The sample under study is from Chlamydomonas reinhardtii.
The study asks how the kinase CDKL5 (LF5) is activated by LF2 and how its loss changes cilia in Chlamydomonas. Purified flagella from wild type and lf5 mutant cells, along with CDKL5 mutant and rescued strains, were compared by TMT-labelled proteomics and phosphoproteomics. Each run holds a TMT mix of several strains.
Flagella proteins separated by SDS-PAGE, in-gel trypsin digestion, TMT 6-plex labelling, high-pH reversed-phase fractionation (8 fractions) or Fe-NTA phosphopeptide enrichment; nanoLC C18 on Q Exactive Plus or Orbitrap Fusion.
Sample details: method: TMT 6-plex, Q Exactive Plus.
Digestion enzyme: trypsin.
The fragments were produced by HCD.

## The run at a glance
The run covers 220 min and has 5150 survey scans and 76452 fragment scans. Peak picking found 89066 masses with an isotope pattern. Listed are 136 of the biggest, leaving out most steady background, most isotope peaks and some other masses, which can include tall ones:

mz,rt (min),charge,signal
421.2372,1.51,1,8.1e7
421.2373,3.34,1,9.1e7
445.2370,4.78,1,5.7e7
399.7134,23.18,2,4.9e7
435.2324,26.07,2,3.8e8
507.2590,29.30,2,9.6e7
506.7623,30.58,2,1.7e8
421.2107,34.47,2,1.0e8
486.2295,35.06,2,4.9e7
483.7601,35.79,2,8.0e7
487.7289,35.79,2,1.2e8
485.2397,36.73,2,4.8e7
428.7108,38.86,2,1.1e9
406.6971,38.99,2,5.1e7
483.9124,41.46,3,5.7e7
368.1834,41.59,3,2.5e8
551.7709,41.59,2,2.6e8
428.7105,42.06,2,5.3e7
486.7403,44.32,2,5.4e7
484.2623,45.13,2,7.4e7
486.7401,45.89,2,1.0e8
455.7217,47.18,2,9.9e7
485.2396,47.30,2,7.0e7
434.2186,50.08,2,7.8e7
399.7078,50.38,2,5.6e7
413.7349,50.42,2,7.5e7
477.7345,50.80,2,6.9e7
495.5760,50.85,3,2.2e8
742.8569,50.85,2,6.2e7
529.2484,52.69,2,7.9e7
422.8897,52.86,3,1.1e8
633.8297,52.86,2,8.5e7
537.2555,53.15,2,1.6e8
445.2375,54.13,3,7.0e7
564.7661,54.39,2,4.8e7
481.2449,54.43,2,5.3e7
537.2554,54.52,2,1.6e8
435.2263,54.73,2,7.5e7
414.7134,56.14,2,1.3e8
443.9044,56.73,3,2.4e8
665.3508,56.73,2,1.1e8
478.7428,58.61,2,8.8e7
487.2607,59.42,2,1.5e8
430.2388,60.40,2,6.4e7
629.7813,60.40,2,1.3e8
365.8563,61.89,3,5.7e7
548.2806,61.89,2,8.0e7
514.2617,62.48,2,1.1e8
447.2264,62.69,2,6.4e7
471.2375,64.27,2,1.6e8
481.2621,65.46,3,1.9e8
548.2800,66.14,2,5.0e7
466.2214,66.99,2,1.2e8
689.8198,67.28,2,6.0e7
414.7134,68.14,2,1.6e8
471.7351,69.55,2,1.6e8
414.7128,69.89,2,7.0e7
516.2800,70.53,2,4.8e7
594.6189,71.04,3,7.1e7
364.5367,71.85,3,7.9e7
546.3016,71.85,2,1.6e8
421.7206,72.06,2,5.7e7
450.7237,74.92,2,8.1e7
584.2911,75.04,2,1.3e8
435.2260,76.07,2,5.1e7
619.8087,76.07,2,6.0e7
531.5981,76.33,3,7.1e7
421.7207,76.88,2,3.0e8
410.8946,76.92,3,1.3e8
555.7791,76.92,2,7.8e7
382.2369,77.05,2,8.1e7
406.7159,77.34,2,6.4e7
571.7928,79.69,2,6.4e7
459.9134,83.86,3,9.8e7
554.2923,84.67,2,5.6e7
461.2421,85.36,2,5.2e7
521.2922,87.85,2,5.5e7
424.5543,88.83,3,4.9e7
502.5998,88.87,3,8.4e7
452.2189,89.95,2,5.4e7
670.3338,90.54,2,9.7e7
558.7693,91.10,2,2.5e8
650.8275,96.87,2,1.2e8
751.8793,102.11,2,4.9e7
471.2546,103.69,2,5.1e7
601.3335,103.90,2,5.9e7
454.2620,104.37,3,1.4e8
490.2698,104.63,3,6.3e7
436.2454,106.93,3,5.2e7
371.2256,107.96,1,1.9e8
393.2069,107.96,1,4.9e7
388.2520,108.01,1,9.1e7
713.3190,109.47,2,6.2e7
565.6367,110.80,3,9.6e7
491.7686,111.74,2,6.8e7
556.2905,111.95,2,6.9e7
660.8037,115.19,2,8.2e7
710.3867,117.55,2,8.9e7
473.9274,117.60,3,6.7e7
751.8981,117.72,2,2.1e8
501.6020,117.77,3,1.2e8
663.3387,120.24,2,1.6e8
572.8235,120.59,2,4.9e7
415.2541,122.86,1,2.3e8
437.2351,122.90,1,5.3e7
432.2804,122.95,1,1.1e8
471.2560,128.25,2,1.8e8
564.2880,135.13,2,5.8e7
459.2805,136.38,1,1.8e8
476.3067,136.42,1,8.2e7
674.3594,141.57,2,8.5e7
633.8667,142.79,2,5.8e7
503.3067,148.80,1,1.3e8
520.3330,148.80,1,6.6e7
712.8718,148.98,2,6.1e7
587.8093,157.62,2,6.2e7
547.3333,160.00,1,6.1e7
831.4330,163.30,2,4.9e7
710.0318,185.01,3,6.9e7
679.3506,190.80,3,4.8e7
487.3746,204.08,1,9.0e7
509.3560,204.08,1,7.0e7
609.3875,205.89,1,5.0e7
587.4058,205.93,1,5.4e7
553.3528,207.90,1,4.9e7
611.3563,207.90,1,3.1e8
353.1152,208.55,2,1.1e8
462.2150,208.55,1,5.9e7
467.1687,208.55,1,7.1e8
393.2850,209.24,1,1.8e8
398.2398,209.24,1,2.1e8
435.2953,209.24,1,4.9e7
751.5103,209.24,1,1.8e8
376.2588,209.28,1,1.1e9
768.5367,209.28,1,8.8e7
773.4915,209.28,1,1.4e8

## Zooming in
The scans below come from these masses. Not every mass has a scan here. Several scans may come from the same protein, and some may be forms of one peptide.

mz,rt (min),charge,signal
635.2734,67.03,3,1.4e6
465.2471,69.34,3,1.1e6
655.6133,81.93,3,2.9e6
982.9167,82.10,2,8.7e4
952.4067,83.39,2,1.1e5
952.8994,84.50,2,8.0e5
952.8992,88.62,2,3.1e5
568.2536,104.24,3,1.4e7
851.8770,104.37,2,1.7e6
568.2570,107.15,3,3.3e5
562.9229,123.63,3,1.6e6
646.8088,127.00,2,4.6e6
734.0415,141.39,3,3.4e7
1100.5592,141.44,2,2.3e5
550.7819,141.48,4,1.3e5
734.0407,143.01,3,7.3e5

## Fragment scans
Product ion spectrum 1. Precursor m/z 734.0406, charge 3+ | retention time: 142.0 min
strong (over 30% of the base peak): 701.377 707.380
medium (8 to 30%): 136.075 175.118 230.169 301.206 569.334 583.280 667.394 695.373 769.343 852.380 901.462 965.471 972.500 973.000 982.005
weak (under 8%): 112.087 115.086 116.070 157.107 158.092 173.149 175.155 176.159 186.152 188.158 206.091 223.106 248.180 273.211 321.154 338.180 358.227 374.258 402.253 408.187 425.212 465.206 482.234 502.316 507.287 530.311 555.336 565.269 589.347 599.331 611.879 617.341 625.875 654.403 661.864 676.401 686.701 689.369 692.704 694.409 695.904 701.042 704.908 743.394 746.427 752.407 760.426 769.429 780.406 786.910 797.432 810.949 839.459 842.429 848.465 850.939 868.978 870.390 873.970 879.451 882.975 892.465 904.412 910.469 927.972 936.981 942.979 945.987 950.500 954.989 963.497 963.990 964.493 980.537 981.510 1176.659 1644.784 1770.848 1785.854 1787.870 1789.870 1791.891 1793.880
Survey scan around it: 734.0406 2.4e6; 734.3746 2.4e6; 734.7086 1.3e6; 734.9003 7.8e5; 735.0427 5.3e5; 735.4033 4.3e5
Shortlist:
  (tmt)-ATQSYK(tmt)LT(ph)GETGSYR (confidence 99%)
Fragment annotation:
y1	175.118
y2	338.180
y3	425.212
y4	482.234
y5	583.280
y7	769.343
b1	301.206
b2	402.253
b3	530.311
b4	617.341
b5	780.406
b6 2+	569.334
b7 2+	625.875
y1-H2O	157.107
y1-NH3	158.092
y2-NH3	321.154
y3-NH3	408.187
y4-NH3	465.206
y5-H2O	565.269
y8-H3PO4	852.380
y9-H3PO4	965.471
y10-H3PO4 2+	661.864
y11-H3PO4 2+	743.394
y12-H3PO4 2+	786.910
y14-H3PO4 2+	901.462
b4-H2O	599.331
b8-H3PO4 2+	667.394
b8-H2O 2+	707.380
b9-H3PO4 2+	695.904
b10-H3PO4 2+	760.426
b11-H3PO4 2+	810.949
b11-H2O 2+	850.939
b12-H3PO4 2+	839.459
b12-H2O 2+	879.451
b13-H3PO4 2+	882.975
a1	273.211
a2	374.258
a3	502.316
a4	589.347
a5	752.407
precursor-H3PO4 3+	701.377
imm(R-NH3)	112.087
imm(Y)	136.075
tag ion	230.169

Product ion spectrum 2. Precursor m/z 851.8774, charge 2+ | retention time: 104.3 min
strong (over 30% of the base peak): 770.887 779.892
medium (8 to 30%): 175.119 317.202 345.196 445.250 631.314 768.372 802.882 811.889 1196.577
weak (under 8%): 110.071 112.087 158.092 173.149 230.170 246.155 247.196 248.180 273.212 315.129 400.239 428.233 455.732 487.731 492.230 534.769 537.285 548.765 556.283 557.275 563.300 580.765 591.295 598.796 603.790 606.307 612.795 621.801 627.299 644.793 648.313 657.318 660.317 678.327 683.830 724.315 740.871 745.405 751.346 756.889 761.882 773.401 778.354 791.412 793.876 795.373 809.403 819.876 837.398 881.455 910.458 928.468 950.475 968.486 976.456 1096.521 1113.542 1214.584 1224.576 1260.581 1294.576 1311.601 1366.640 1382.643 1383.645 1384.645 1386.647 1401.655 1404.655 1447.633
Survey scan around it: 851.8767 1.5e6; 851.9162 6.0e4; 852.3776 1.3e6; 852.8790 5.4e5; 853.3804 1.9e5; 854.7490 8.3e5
Shortlist:
  (tmt)-DM(ox)YS(ph)IHGEQAAR (confidence 99%)
Fragment annotation:
y1	175.119
y2	246.155
y4	445.250
y6	631.314
y7	768.372
y8	881.455
b1	345.196
b2	492.230
y1-NH3	158.092
y5-H2O	556.283
y7-NH3	751.346
y9-H3PO4	950.475
y10-H3PO4	1113.542
y11-H3PO4	1260.581
b2-CH4SO	428.233
b3-CH4SO	591.295
b4-H3PO4	724.315
b5-H3PO4	837.398
b6-H3PO4 2+	487.731
b8-H3PO4 2+	580.765
b9-H3PO4 2+	644.793
a1	317.202
a3	627.299
precursor-H3PO4 2+	802.882
precursor-CH4SO 2+	819.876
int GEQ	315.129
imm(H)	110.071
imm(R-NH3)	112.087
tag ion	230.170

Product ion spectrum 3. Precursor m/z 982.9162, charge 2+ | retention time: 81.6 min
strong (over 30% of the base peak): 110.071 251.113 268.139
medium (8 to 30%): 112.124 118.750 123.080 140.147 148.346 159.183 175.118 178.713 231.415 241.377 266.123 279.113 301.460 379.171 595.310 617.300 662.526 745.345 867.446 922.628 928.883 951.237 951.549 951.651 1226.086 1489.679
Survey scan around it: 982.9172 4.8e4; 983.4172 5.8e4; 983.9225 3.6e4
Shortlist:
  (ac)-AHQPPDQDS(ph)LHGENAAR (confidence 90%)
Fragment annotation:
y1	175.118
y6	617.300
y8	867.446
b2	251.113
b3	379.171
imm(H)	110.071

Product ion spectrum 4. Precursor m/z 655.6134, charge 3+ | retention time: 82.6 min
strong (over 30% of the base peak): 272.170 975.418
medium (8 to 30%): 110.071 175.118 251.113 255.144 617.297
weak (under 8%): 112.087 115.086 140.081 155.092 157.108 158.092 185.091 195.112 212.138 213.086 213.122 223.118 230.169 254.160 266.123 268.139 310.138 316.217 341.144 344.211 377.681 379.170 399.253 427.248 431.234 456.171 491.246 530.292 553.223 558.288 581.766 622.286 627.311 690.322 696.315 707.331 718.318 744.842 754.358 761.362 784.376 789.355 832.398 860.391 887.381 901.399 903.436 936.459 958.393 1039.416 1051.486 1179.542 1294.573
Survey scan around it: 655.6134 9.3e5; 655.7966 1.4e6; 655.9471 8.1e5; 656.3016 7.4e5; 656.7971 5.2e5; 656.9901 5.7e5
Same neutral mass as scan 3, at another charge. Shared peaks include that scan's b2, b3, y1 and y6.
Shortlist:
  (ac)-AHQPPDQDS(ph)LHGENAAR (confidence 99%)
Fragment annotation:
y1	175.118
y4	431.234
y6	617.297
y7	754.358
y7 2+	377.681
b2	251.113
b3	379.170
y1-H2O	157.108
y1-NH3	158.092
y9-H3PO4	936.459
y10-H3PO4	1051.486
y11-H3PO4	1179.542
y12-H3PO4	1294.573
y13-H3PO4 2+	696.315
y14-H3PO4 2+	744.842
a2	223.118
int PPD	310.138
int PDQ	341.144
int PDQD	456.171
int PPDQD	553.223
imm(H)	110.071
imm(R-NH3)	112.087

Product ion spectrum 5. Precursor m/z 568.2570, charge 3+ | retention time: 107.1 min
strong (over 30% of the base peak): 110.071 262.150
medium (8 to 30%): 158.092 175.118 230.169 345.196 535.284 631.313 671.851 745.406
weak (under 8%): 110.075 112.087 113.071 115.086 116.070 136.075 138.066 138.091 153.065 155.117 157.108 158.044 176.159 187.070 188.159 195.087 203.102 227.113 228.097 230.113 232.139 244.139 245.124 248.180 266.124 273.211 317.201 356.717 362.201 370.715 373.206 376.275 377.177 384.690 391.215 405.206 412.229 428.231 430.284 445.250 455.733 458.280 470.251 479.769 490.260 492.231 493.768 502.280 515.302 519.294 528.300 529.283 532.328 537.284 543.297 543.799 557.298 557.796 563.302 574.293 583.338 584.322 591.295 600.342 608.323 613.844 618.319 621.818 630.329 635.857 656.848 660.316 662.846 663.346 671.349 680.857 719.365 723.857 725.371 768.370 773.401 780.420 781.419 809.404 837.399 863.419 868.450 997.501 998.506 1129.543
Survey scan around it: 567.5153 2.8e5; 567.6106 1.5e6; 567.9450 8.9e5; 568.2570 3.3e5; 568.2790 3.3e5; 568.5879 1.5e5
The same neutral mass as scan 2, in a different charge state, but 3 min later. The peaks in common include that scan's b1, b2, y1, y4, y6 and y7.
Shortlist:
  (tmt)-DM(ox)YS(ph)IHGEQAAR (confidence 75%)
  (tmt)-DM(ox)Y(ph)SIHGEQAAR (confidence 15%)
Too few site-determining ions to place the modification firmly.
Fragment annotation for the first candidate:
y1	175.118
y4	445.250
y5	574.293
y6	631.313
y7	768.370
y7 2+	384.690
b1	345.196
b2	492.231
y1-H2O	157.108
y1-NH3	158.092
b2-CH4SO	428.231
b3-CH4SO	591.295
b5-H3PO4	837.399
a1	317.201
imm(H)	110.071
imm(R-NH3)	112.087
imm(Y)	136.075
tag ion	230.169

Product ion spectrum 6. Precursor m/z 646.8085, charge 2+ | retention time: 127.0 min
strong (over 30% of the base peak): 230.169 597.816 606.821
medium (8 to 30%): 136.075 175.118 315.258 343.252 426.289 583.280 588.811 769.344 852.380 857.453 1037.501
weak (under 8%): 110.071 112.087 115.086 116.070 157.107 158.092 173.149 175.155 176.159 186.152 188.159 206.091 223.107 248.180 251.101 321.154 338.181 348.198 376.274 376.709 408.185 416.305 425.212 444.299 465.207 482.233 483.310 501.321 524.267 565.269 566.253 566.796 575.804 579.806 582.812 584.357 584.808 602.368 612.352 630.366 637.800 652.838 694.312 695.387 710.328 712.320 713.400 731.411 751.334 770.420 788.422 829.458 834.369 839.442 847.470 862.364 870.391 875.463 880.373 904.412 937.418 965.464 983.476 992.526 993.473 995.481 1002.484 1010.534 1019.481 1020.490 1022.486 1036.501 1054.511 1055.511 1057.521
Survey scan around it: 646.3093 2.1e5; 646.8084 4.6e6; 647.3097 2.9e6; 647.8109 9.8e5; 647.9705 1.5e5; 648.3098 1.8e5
Relative to scan 1, the neutral mass is about 907.50 Da lighter. Shared peaks include that scan's y1, y2, y3, y4, y5 and y7.
Shortlist:
  (tmt)-LT(ph)GETGSYR (confidence 99%)
Fragment annotation:
y1	175.118
y2	338.181
y3	425.212
y4	482.233
y5	583.280
y6	712.320
y7	769.344
b1	343.252
b2	524.267
b4	710.328
y1-H2O	157.107
y1-NH3	158.092
y2-NH3	321.154
y3-NH3	408.185
y4-NH3	465.207
y5-H2O	565.269
y5-NH3	566.253
y6-H2O	694.312
y7-H2O	751.334
y8-H3PO4	852.380
b2-H3PO4	426.289
b3-H3PO4	483.310
b4-H3PO4	612.352
b5-H3PO4	713.400
b6-H3PO4	770.420
b7-H3PO4	857.453
b7-H2O	937.418
a1	315.258
precursor-H3PO4 2+	597.816
precursor-H2O 2+	637.800
int SY-CO	223.107
int SY	251.101
imm(R-NH3)	112.087
imm(Y)	136.075
tag ion	230.169

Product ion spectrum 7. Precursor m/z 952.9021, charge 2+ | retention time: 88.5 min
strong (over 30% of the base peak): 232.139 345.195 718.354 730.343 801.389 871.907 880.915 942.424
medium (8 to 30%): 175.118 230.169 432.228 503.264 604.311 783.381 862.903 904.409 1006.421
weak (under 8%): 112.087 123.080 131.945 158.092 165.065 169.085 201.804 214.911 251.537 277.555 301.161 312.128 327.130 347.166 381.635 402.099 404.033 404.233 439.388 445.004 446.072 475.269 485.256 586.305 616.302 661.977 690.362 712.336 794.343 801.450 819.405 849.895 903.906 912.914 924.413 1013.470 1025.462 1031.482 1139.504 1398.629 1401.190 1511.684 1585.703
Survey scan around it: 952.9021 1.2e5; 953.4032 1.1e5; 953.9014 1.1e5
Shortlist:
  (tmt)-DSATNTPDNS(ph)VM(ox)N(deam)GR (confidence 90%)
Fragment annotation:
y1	175.118
y2	232.139
y3	347.166
b1	345.195
b2	432.228
b3	503.264
b4	604.311
b5	718.354
b6	819.405
b8	1031.482
y1-NH3	158.092
b3-H2O	485.256
b4-H2O	586.305
b6-H2O	801.389
b8-H2O	1013.470
a2	404.233
a3	475.269
a5	690.362
precursor-H3PO4 2+	903.906
int PDN	327.130
imm(R-NH3)	112.087
tag ion	230.169

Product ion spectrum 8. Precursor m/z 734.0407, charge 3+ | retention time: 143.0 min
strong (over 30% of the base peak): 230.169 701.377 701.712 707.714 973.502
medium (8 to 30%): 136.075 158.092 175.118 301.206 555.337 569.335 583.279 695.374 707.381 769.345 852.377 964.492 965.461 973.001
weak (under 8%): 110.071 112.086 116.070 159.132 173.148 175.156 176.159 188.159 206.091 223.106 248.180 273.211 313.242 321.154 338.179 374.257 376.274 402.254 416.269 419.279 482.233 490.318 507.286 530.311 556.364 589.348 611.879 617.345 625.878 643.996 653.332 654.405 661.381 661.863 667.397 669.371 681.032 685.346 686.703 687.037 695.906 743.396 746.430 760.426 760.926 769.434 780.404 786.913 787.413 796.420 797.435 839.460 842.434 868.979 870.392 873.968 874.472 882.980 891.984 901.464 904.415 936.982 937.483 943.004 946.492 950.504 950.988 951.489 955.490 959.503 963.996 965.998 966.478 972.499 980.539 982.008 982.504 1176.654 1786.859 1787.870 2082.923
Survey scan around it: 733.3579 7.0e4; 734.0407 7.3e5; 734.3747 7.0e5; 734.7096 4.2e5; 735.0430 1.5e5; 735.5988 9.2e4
Same precursor as scan 1. The peaks in common include that scan's b5, b6 2+, b7 2+, y1, y2, y4, y5 and y7.
Shortlist:
  (tmt)-ATQSYK(tmt)LT(ph)GETGSYR (confidence 99%)
Fragment annotation:
y1	175.118
y2	338.179
y4	482.233
y5	583.279
y7	769.345
b1	301.206
b2	402.254
b3	530.311
b4	617.345
b5	780.404
b6 2+	569.335
b7 2+	625.878
y1-NH3	158.092
y2-NH3	321.154
y8-H3PO4	852.377
y9-H3PO4	965.461
y10-H3PO4 2+	661.863
y11-H3PO4 2+	743.396
y12-H3PO4 2+	786.913
y14-H3PO4 2+	901.464
b8-H3PO4 2+	667.397
b8-H2O 2+	707.381
b9-H3PO4 2+	695.906
b10-H3PO4 2+	760.426
b12-H3PO4 2+	839.460
b13-H3PO4 2+	882.980
a1	273.211
a2	374.257
a4	589.348
precursor-H3PO4 3+	701.377
imm(R-NH3)	112.086
imm(Y)	136.075
tag ion	230.169
precursor-H3PO4 3+ isotope	701.712
b10-H3PO4 2+ isotope	760.926

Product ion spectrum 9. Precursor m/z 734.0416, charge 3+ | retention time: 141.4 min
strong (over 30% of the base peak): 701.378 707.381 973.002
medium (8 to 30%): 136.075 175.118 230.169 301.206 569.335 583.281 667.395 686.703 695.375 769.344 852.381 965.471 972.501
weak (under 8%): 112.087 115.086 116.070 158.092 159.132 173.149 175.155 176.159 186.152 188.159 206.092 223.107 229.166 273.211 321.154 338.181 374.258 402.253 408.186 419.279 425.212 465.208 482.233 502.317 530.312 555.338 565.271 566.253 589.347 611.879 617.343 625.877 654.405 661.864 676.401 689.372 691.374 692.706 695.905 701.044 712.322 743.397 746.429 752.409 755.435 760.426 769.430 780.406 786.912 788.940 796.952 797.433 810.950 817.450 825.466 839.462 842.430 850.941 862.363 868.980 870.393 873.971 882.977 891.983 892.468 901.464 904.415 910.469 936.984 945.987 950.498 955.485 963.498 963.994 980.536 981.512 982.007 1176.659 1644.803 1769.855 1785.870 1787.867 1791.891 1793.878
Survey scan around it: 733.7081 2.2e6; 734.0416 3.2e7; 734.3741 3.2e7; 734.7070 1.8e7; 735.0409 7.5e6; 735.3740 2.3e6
Same precursor as scan 8, but 2 min earlier. Recurring here: scan 8's b5, b6 2+, b7 2+, y1, y2, y4, y5 and y7.
Shortlist:
  (tmt)-ATQSYK(tmt)LT(ph)GETGSYR (confidence 99%)
Fragment annotation:
y1	175.118
y2	338.181
y3	425.212
y4	482.233
y5	583.281
y6	712.322
y7	769.344
b1	301.206
b2	402.253
b3	530.312
b4	617.343
b5	780.406
b6 2+	569.335
b7 2+	625.877
y1-NH3	158.092
y2-NH3	321.154
y3-NH3	408.186
y4-NH3	465.208
y5-H2O	565.271
y5-NH3	566.253
y8-H3PO4	852.381
y9-H3PO4	965.471
y10-H3PO4 2+	661.864
y11-H3PO4 2+	743.397
y12-H3PO4 2+	786.912
y14-H3PO4 2+	901.464
b8-H3PO4 2+	667.395
b8-H2O 2+	707.381
b9-H3PO4 2+	695.905
b10-H3PO4 2+	760.426
b11-H3PO4 2+	810.950
b11-H2O 2+	850.941
b12-H3PO4 2+	839.462
b13-H3PO4 2+	882.977
a1	273.211
a2	374.258
a3	502.317
a4	589.347
a5	752.409
precursor-H3PO4 3+	701.378
imm(R-NH3)	112.087
imm(Y)	136.075
tag ion	230.169

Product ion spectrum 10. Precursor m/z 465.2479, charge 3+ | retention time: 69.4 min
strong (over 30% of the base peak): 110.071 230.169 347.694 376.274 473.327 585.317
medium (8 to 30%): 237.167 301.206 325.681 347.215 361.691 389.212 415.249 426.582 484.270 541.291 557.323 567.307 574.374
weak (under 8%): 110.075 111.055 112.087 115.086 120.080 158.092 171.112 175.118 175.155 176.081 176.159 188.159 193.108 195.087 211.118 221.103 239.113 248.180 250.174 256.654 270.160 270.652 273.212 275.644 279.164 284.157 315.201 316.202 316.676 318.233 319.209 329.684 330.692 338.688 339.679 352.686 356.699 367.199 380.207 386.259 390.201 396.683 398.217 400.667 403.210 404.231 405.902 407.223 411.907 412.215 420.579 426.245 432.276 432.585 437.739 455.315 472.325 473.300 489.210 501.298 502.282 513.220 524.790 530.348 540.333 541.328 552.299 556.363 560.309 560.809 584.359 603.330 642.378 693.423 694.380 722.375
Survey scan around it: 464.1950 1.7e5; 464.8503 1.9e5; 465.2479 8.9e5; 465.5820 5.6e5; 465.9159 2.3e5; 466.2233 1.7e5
Shortlist:
  (tmt)-ANSTHT(ph)PK(tmt) (confidence 40%)
  (tmt)-ANST(ph)HTPK(tmt) (confidence 25%)
  (tmt)-ANS(ph)THTPK(tmt) (confidence 20%)
Too few site-determining ions to place the modification firmly.
Fragment annotation for the first candidate:
y1	376.274
y2	473.327
y2 2+	237.167
b1	301.206
b2	415.249
b3	502.282
b4	603.330
y2-H2O	455.315
y3-H3PO4	556.363
y4-H3PO4	693.423
y4-H3PO4 2+	347.215
b3-H2O	484.270
b4-H2O	585.317
b5-H2O	722.375
b5-H2O 2+	361.691
b6-H3PO4 2+	412.215
a1	273.212
precursor-H3PO4 3+	432.585
int TH-CO	211.118
int TH-H2O	221.103
int TH	239.113
imm(H)	110.071
tag ion	230.169

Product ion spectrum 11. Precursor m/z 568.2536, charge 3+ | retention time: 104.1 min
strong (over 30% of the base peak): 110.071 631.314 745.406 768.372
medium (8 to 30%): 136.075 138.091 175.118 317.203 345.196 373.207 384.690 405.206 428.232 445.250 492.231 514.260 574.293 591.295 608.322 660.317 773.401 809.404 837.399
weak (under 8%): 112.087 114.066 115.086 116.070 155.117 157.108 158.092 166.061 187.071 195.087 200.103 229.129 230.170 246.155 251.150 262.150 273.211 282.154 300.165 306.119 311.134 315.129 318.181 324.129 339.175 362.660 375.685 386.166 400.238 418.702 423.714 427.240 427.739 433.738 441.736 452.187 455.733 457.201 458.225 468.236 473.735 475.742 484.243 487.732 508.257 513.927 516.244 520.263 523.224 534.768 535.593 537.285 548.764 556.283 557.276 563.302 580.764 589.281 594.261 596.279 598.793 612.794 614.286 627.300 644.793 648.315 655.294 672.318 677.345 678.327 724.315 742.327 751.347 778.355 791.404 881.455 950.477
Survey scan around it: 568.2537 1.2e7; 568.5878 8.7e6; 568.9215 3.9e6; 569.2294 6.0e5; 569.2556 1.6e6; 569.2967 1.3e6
The same neutral mass as scan 2, at another charge and at about the same time. The peaks in common include scan 2's b1, b2, y1, y2, y4, y6, y7 and y8.
Shortlist:
  (tmt)-DM(ox)YS(ph)IHGEQAAR (confidence 99%)
Fragment annotation:
y1	175.118
y2	246.155
y4	445.250
y5	574.293
y6	631.314
y7	768.372
y7 2+	384.690
y8	881.455
b1	345.196
b2	492.231
b3	655.294
y1-H2O	157.108
y1-NH3	158.092
y2-NH3	229.129
y3-NH3	300.165
y4-H2O	427.240
y5-H2O	556.283
y6-NH3	614.286
y7-NH3	751.347
y7-H2O 2+	375.685
y9-H3PO4	950.477
y9-H3PO4 2+	475.742
b2-CH4SO	428.232
b3-CH4SO	591.295
b4-H3PO4	724.315
b5-H3PO4	837.399
b6-H3PO4 2+	487.732
b7-H3PO4 2+	516.244
b8-H3PO4 2+	580.764
b9-H3PO4 2+	644.793
a1	317.203
a3	627.300
precursor-H3PO4 3+	535.593
int GE	187.071
int HG	195.087
int QA	200.103
int IH	251.150
int HGE-H2O	306.119
int GEQ	315.129
int HGE	324.129
int GEQA	386.166
int HGEQ	452.187
imm(H)	110.071
imm(R-NH3)	112.087
imm(Y)	136.075
tag ion	230.170

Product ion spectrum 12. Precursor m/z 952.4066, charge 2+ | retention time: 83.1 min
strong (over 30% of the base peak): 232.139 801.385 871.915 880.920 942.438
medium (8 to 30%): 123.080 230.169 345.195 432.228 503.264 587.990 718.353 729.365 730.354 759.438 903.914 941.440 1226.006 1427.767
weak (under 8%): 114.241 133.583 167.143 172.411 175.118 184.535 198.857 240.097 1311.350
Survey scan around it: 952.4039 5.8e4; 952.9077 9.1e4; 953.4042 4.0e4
Against scan 7, the neutral mass is about 0.99 Da lighter. Shared peaks include scan 7's b1, b2, b3, b5, y1 and y2.
Shortlist:
  (tmt)-DSATNT(ph)PDNSVM(ox)NGR (confidence 75%)
  (tmt)-DSATNTPDNS(ph)VM(ox)NGR (confidence 25%)
Too few site-determining ions to place the modification firmly.
Fragment annotation for the first candidate:
y1	175.118
y2	232.139
b1	345.195
b2	432.228
b3	503.264
b5	718.353
y7-CH4SO	729.365
y9-CH4SO	941.440
b6-H3PO4	801.385
tag ion	230.169

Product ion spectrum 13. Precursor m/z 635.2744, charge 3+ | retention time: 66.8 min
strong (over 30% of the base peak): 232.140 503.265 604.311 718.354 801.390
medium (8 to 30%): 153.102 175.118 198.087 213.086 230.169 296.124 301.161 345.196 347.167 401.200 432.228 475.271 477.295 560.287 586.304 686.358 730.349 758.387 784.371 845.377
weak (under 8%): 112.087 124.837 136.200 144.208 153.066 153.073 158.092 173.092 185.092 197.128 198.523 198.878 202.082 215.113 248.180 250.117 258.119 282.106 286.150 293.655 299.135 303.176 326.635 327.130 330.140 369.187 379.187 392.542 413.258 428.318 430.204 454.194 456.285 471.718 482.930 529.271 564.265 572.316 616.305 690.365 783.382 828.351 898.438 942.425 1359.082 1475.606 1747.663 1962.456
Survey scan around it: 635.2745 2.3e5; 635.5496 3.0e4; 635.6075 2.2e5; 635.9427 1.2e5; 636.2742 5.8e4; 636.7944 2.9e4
Relative to scan 7, the neutral mass is about 0.99 Da lighter. Recurring here: scan 7's b1, b2, b3, b4, b5, y1 and y2.
Shortlist:
  (tmt)-DSATNT(ph)PDNSVM(ox)NGR (confidence 95%)
Fragment annotation:
y1	175.118
y2	232.140
b1	345.196
b2	432.228
b3	503.265
b4	604.311
b5	718.354
y1-NH3	158.092
y2-NH3	215.113
b4-H2O	586.304
b6-H3PO4	801.390
b7-H3PO4	898.438
a3	475.271
int AT	173.092
int PD-CO	185.092
int NS	202.082
int PD	213.086
int PDN	327.130
imm(R-NH3)	112.087
tag ion	230.169

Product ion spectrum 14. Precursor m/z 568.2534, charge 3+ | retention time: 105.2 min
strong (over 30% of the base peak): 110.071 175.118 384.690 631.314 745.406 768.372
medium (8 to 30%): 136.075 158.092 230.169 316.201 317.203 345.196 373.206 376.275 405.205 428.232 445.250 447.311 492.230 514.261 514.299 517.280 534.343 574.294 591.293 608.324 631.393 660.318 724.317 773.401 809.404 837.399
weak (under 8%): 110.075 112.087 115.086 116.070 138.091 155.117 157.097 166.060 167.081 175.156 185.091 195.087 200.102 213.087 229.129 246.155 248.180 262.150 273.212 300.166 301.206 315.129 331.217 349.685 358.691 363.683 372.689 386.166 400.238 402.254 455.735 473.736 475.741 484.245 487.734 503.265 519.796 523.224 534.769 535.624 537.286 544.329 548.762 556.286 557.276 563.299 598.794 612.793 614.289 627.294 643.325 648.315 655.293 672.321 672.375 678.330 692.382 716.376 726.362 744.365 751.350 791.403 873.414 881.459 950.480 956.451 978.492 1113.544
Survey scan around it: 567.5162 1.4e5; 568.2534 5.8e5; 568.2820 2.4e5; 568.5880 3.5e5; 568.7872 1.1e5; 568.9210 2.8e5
The same precursor as scan 11. The peaks in common include that scan's y1, y2, y4, y5, y6, y7, y7 2+ and y8.
Shortlist:
  (tmt)-DM(ox)YS(ph)IHGEQAAR (confidence 99%)
Fragment annotation:
y1	175.118
y2	246.155
y4	445.250
y5	574.294
y6	631.314
y7	768.372
y7 2+	384.690
y8	881.459
b1	345.196
b2	492.230
b3	655.293
y1-NH3	158.092
y2-NH3	229.129
y3-NH3	300.166
y5-H2O	556.286
y6-NH3	614.289
y7-NH3	751.350
y9-H3PO4	950.480
y9-H3PO4 2+	475.741
y10-H3PO4	1113.544
b2-CH4SO	428.232
b3-CH4SO	591.293
b4-H3PO4	724.317
b5-H3PO4	837.399
b6-H3PO4 2+	487.734
a1	317.203
a3	627.294
int HG	195.087
int QA	200.102
int GEQ	315.129
int GEQA	386.166
imm(H)	110.071
imm(R-NH3)	112.087
imm(Y)	136.075
tag ion	230.169

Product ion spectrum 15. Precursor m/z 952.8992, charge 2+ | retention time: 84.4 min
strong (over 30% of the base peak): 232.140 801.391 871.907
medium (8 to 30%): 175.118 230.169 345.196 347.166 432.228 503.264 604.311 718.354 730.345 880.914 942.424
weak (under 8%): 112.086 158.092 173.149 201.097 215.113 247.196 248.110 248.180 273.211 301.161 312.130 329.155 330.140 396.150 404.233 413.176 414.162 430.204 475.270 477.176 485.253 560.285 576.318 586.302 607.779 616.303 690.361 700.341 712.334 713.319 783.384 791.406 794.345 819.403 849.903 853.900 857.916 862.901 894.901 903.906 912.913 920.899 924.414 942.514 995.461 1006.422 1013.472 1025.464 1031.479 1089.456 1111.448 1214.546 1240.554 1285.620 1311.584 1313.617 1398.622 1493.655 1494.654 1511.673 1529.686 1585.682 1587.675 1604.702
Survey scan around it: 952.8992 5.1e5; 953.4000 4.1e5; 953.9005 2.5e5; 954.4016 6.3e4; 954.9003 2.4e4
The same precursor as scan 7, but 4 min earlier. The peaks in common include scan 7's b3, b4, b5, b6, b8, y1, y2 and y3.
Shortlist:
  (tmt)-DSATNTPDNS(ph)VM(ox)N(deam)GR (confidence 90%)
Fragment annotation:
y1	175.118
y2	232.140
y3	347.166
b1	345.196
b2	432.228
b3	503.264
b4	604.311
b5	718.354
b6	819.403
b8	1031.479
y1-NH3	158.092
y2-NH3	215.113
y3-H2O	329.155
y3-NH3	330.140
y4-CH4SO	430.204
y4-NH3	477.176
y10-H3PO4	1089.456
b3-H2O	485.253
b4-H2O	586.302
b5-H2O	700.341
b6-H2O	801.391
b8-H2O	1013.472
b10-H3PO4	1214.546
b11-H3PO4	1313.617
a2	404.233
a3	475.270
a4	576.318
a5	690.361
a6	791.406
precursor-H3PO4 2+	903.906
precursor-CH4SO 2+	920.899
imm(R-NH3)	112.086
tag ion	230.169

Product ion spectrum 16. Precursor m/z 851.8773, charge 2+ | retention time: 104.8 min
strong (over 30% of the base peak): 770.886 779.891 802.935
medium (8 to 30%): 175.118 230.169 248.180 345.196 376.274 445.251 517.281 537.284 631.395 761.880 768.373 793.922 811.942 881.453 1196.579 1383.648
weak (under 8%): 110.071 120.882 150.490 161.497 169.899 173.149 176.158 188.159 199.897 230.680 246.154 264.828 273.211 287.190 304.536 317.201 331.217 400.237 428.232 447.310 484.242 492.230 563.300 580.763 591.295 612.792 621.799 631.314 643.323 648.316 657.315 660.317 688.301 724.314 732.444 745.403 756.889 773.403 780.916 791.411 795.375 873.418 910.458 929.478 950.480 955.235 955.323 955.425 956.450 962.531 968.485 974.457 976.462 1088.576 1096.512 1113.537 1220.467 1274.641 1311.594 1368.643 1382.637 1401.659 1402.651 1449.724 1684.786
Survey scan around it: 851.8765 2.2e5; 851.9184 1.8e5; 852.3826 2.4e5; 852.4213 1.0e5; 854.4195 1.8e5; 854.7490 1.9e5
The same precursor as scan 2. The peaks in common include that scan's b1, b2, y1, y2, y4, y6, y7 and y8.
Shortlist:
  (tmt)-DM(ox)YS(ph)IHGEQAAR (confidence 99%)
Fragment annotation:
y1	175.118
y2	246.154
y4	445.251
y6	631.314
y7	768.373
y8	881.453
b1	345.196
b2	492.230
y9-H3PO4	950.480
y10-H3PO4	1113.537
b2-CH4SO	428.232
b3-CH4SO	591.295
b4-H3PO4	724.314
b6-H3PO4	974.457
b8-H3PO4 2+	580.763
a1	317.201
imm(H)	110.071
tag ion	230.169

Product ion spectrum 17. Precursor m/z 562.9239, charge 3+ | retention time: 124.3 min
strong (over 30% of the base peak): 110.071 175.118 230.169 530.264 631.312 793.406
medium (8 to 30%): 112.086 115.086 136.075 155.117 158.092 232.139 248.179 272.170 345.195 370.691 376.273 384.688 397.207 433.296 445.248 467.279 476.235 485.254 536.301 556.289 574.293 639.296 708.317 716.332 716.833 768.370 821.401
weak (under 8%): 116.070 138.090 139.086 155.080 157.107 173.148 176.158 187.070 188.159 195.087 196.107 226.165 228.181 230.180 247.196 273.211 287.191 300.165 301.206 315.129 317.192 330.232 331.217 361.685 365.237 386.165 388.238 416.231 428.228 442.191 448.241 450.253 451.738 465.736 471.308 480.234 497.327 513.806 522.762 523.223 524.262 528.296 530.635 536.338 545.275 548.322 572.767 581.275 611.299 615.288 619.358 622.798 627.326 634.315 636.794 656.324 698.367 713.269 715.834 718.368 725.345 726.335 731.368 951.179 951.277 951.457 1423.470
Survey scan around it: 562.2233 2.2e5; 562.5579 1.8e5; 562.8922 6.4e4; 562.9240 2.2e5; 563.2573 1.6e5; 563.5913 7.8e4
Relative to scan 14, the neutral mass is about 15.99 Da lighter. Shared peaks include that scan's b1, y1, y4, y5, y6, y7 and y7 2+. Shifted by that mass: scan 14's b2 to 476.235, b3 to 639.296.
Shortlist:
  (tmt)-DMYS(ph)IHGEQAAR (confidence 99%)
Fragment annotation:
y1	175.118
y3	317.192
y4	445.248
y5	574.293
y6	631.312
y7	768.370
y7 2+	384.688
b1	345.195
b2	476.235
b3	639.296
y1-H2O	157.107
y1-NH3	158.092
y3-NH3	300.165
y11-H3PO4 2+	622.798
b4-H3PO4	708.317
b5-H3PO4	821.401
b8-H3PO4 2+	572.767
b9-H3PO4 2+	636.794
a2	448.241
a3	611.299
precursor-H3PO4 3+	530.264
int GE	187.070
int HG	195.087
int GEQ	315.129
int GEQA	386.165
imm(H)	110.071
imm(R-NH3)	112.086
imm(Y)	136.075
tag ion	230.169

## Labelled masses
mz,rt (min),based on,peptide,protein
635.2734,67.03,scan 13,(tmt)-DSATNT(ph)PDNSVM(ox)NGR,Protein kinase domain-containing protein (A0A2K3D2U5)
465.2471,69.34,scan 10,(tmt)-ANSTHT(ph)PK(tmt) (site uncertain),Protein kinase domain-containing protein (A0A2K3D2U5)
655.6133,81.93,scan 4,(ac)-AHQPPDQDS(ph)LHGENAAR,Protein kinase domain-containing protein (A0A2K3D2U5)
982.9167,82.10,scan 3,(ac)-AHQPPDQDS(ph)LHGENAAR,Protein kinase domain-containing protein (A0A2K3D2U5)
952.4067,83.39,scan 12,(tmt)-DSATNT(ph)PDNSVM(ox)NGR (site uncertain),Protein kinase domain-containing protein (A0A2K3D2U5)
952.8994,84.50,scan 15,(tmt)-DSATNTPDNS(ph)VM(ox)N(deam)GR,Protein kinase domain-containing protein (A0A2K3D2U5)
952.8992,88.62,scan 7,(tmt)-DSATNTPDNS(ph)VM(ox)N(deam)GR,Protein kinase domain-containing protein (A0A2K3D2U5)
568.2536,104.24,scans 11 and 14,(tmt)-DM(ox)YS(ph)IHGEQAAR,a variant or close relative of Protein kinase domain-containing protein (A0A2K3D2U5)
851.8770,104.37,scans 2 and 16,(tmt)-DM(ox)YS(ph)IHGEQAAR,a variant or close relative of Protein kinase domain-containing protein (A0A2K3D2U5)
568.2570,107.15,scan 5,(tmt)-DM(ox)YS(ph)IHGEQAAR (site uncertain),a variant or close relative of Protein kinase domain-containing protein (A0A2K3D2U5)
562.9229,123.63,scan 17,(tmt)-DMYS(ph)IHGEQAAR,a variant or close relative of Protein kinase domain-containing protein (A0A2K3D2U5)
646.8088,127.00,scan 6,(tmt)-LT(ph)GETGSYR,Protein kinase domain-containing protein (A0A2K3D2U5)
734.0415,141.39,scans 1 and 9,(tmt)-ATQSYK(tmt)LT(ph)GETGSYR,Protein kinase domain-containing protein (A0A2K3D2U5)
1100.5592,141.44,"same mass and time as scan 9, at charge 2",(tmt)-ATQSYK(tmt)LT(ph)GETGSYR,Protein kinase domain-containing protein (A0A2K3D2U5)
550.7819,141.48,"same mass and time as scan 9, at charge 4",(tmt)-ATQSYK(tmt)LT(ph)GETGSYR,Protein kinase domain-containing protein (A0A2K3D2U5)
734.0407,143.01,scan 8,(tmt)-ATQSYK(tmt)LT(ph)GETGSYR,Protein kinase domain-containing protein (A0A2K3D2U5)

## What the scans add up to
- Scans 1, 2, 3, 4, 5, 6, 7, 8, 9, 10, 11, 12, 13, 14, 15, 16 and 17: 6 peptides of Protein kinase domain-containing protein (CHLRE_12g507750v5, A0A2K3D2U5) or of its close relatives.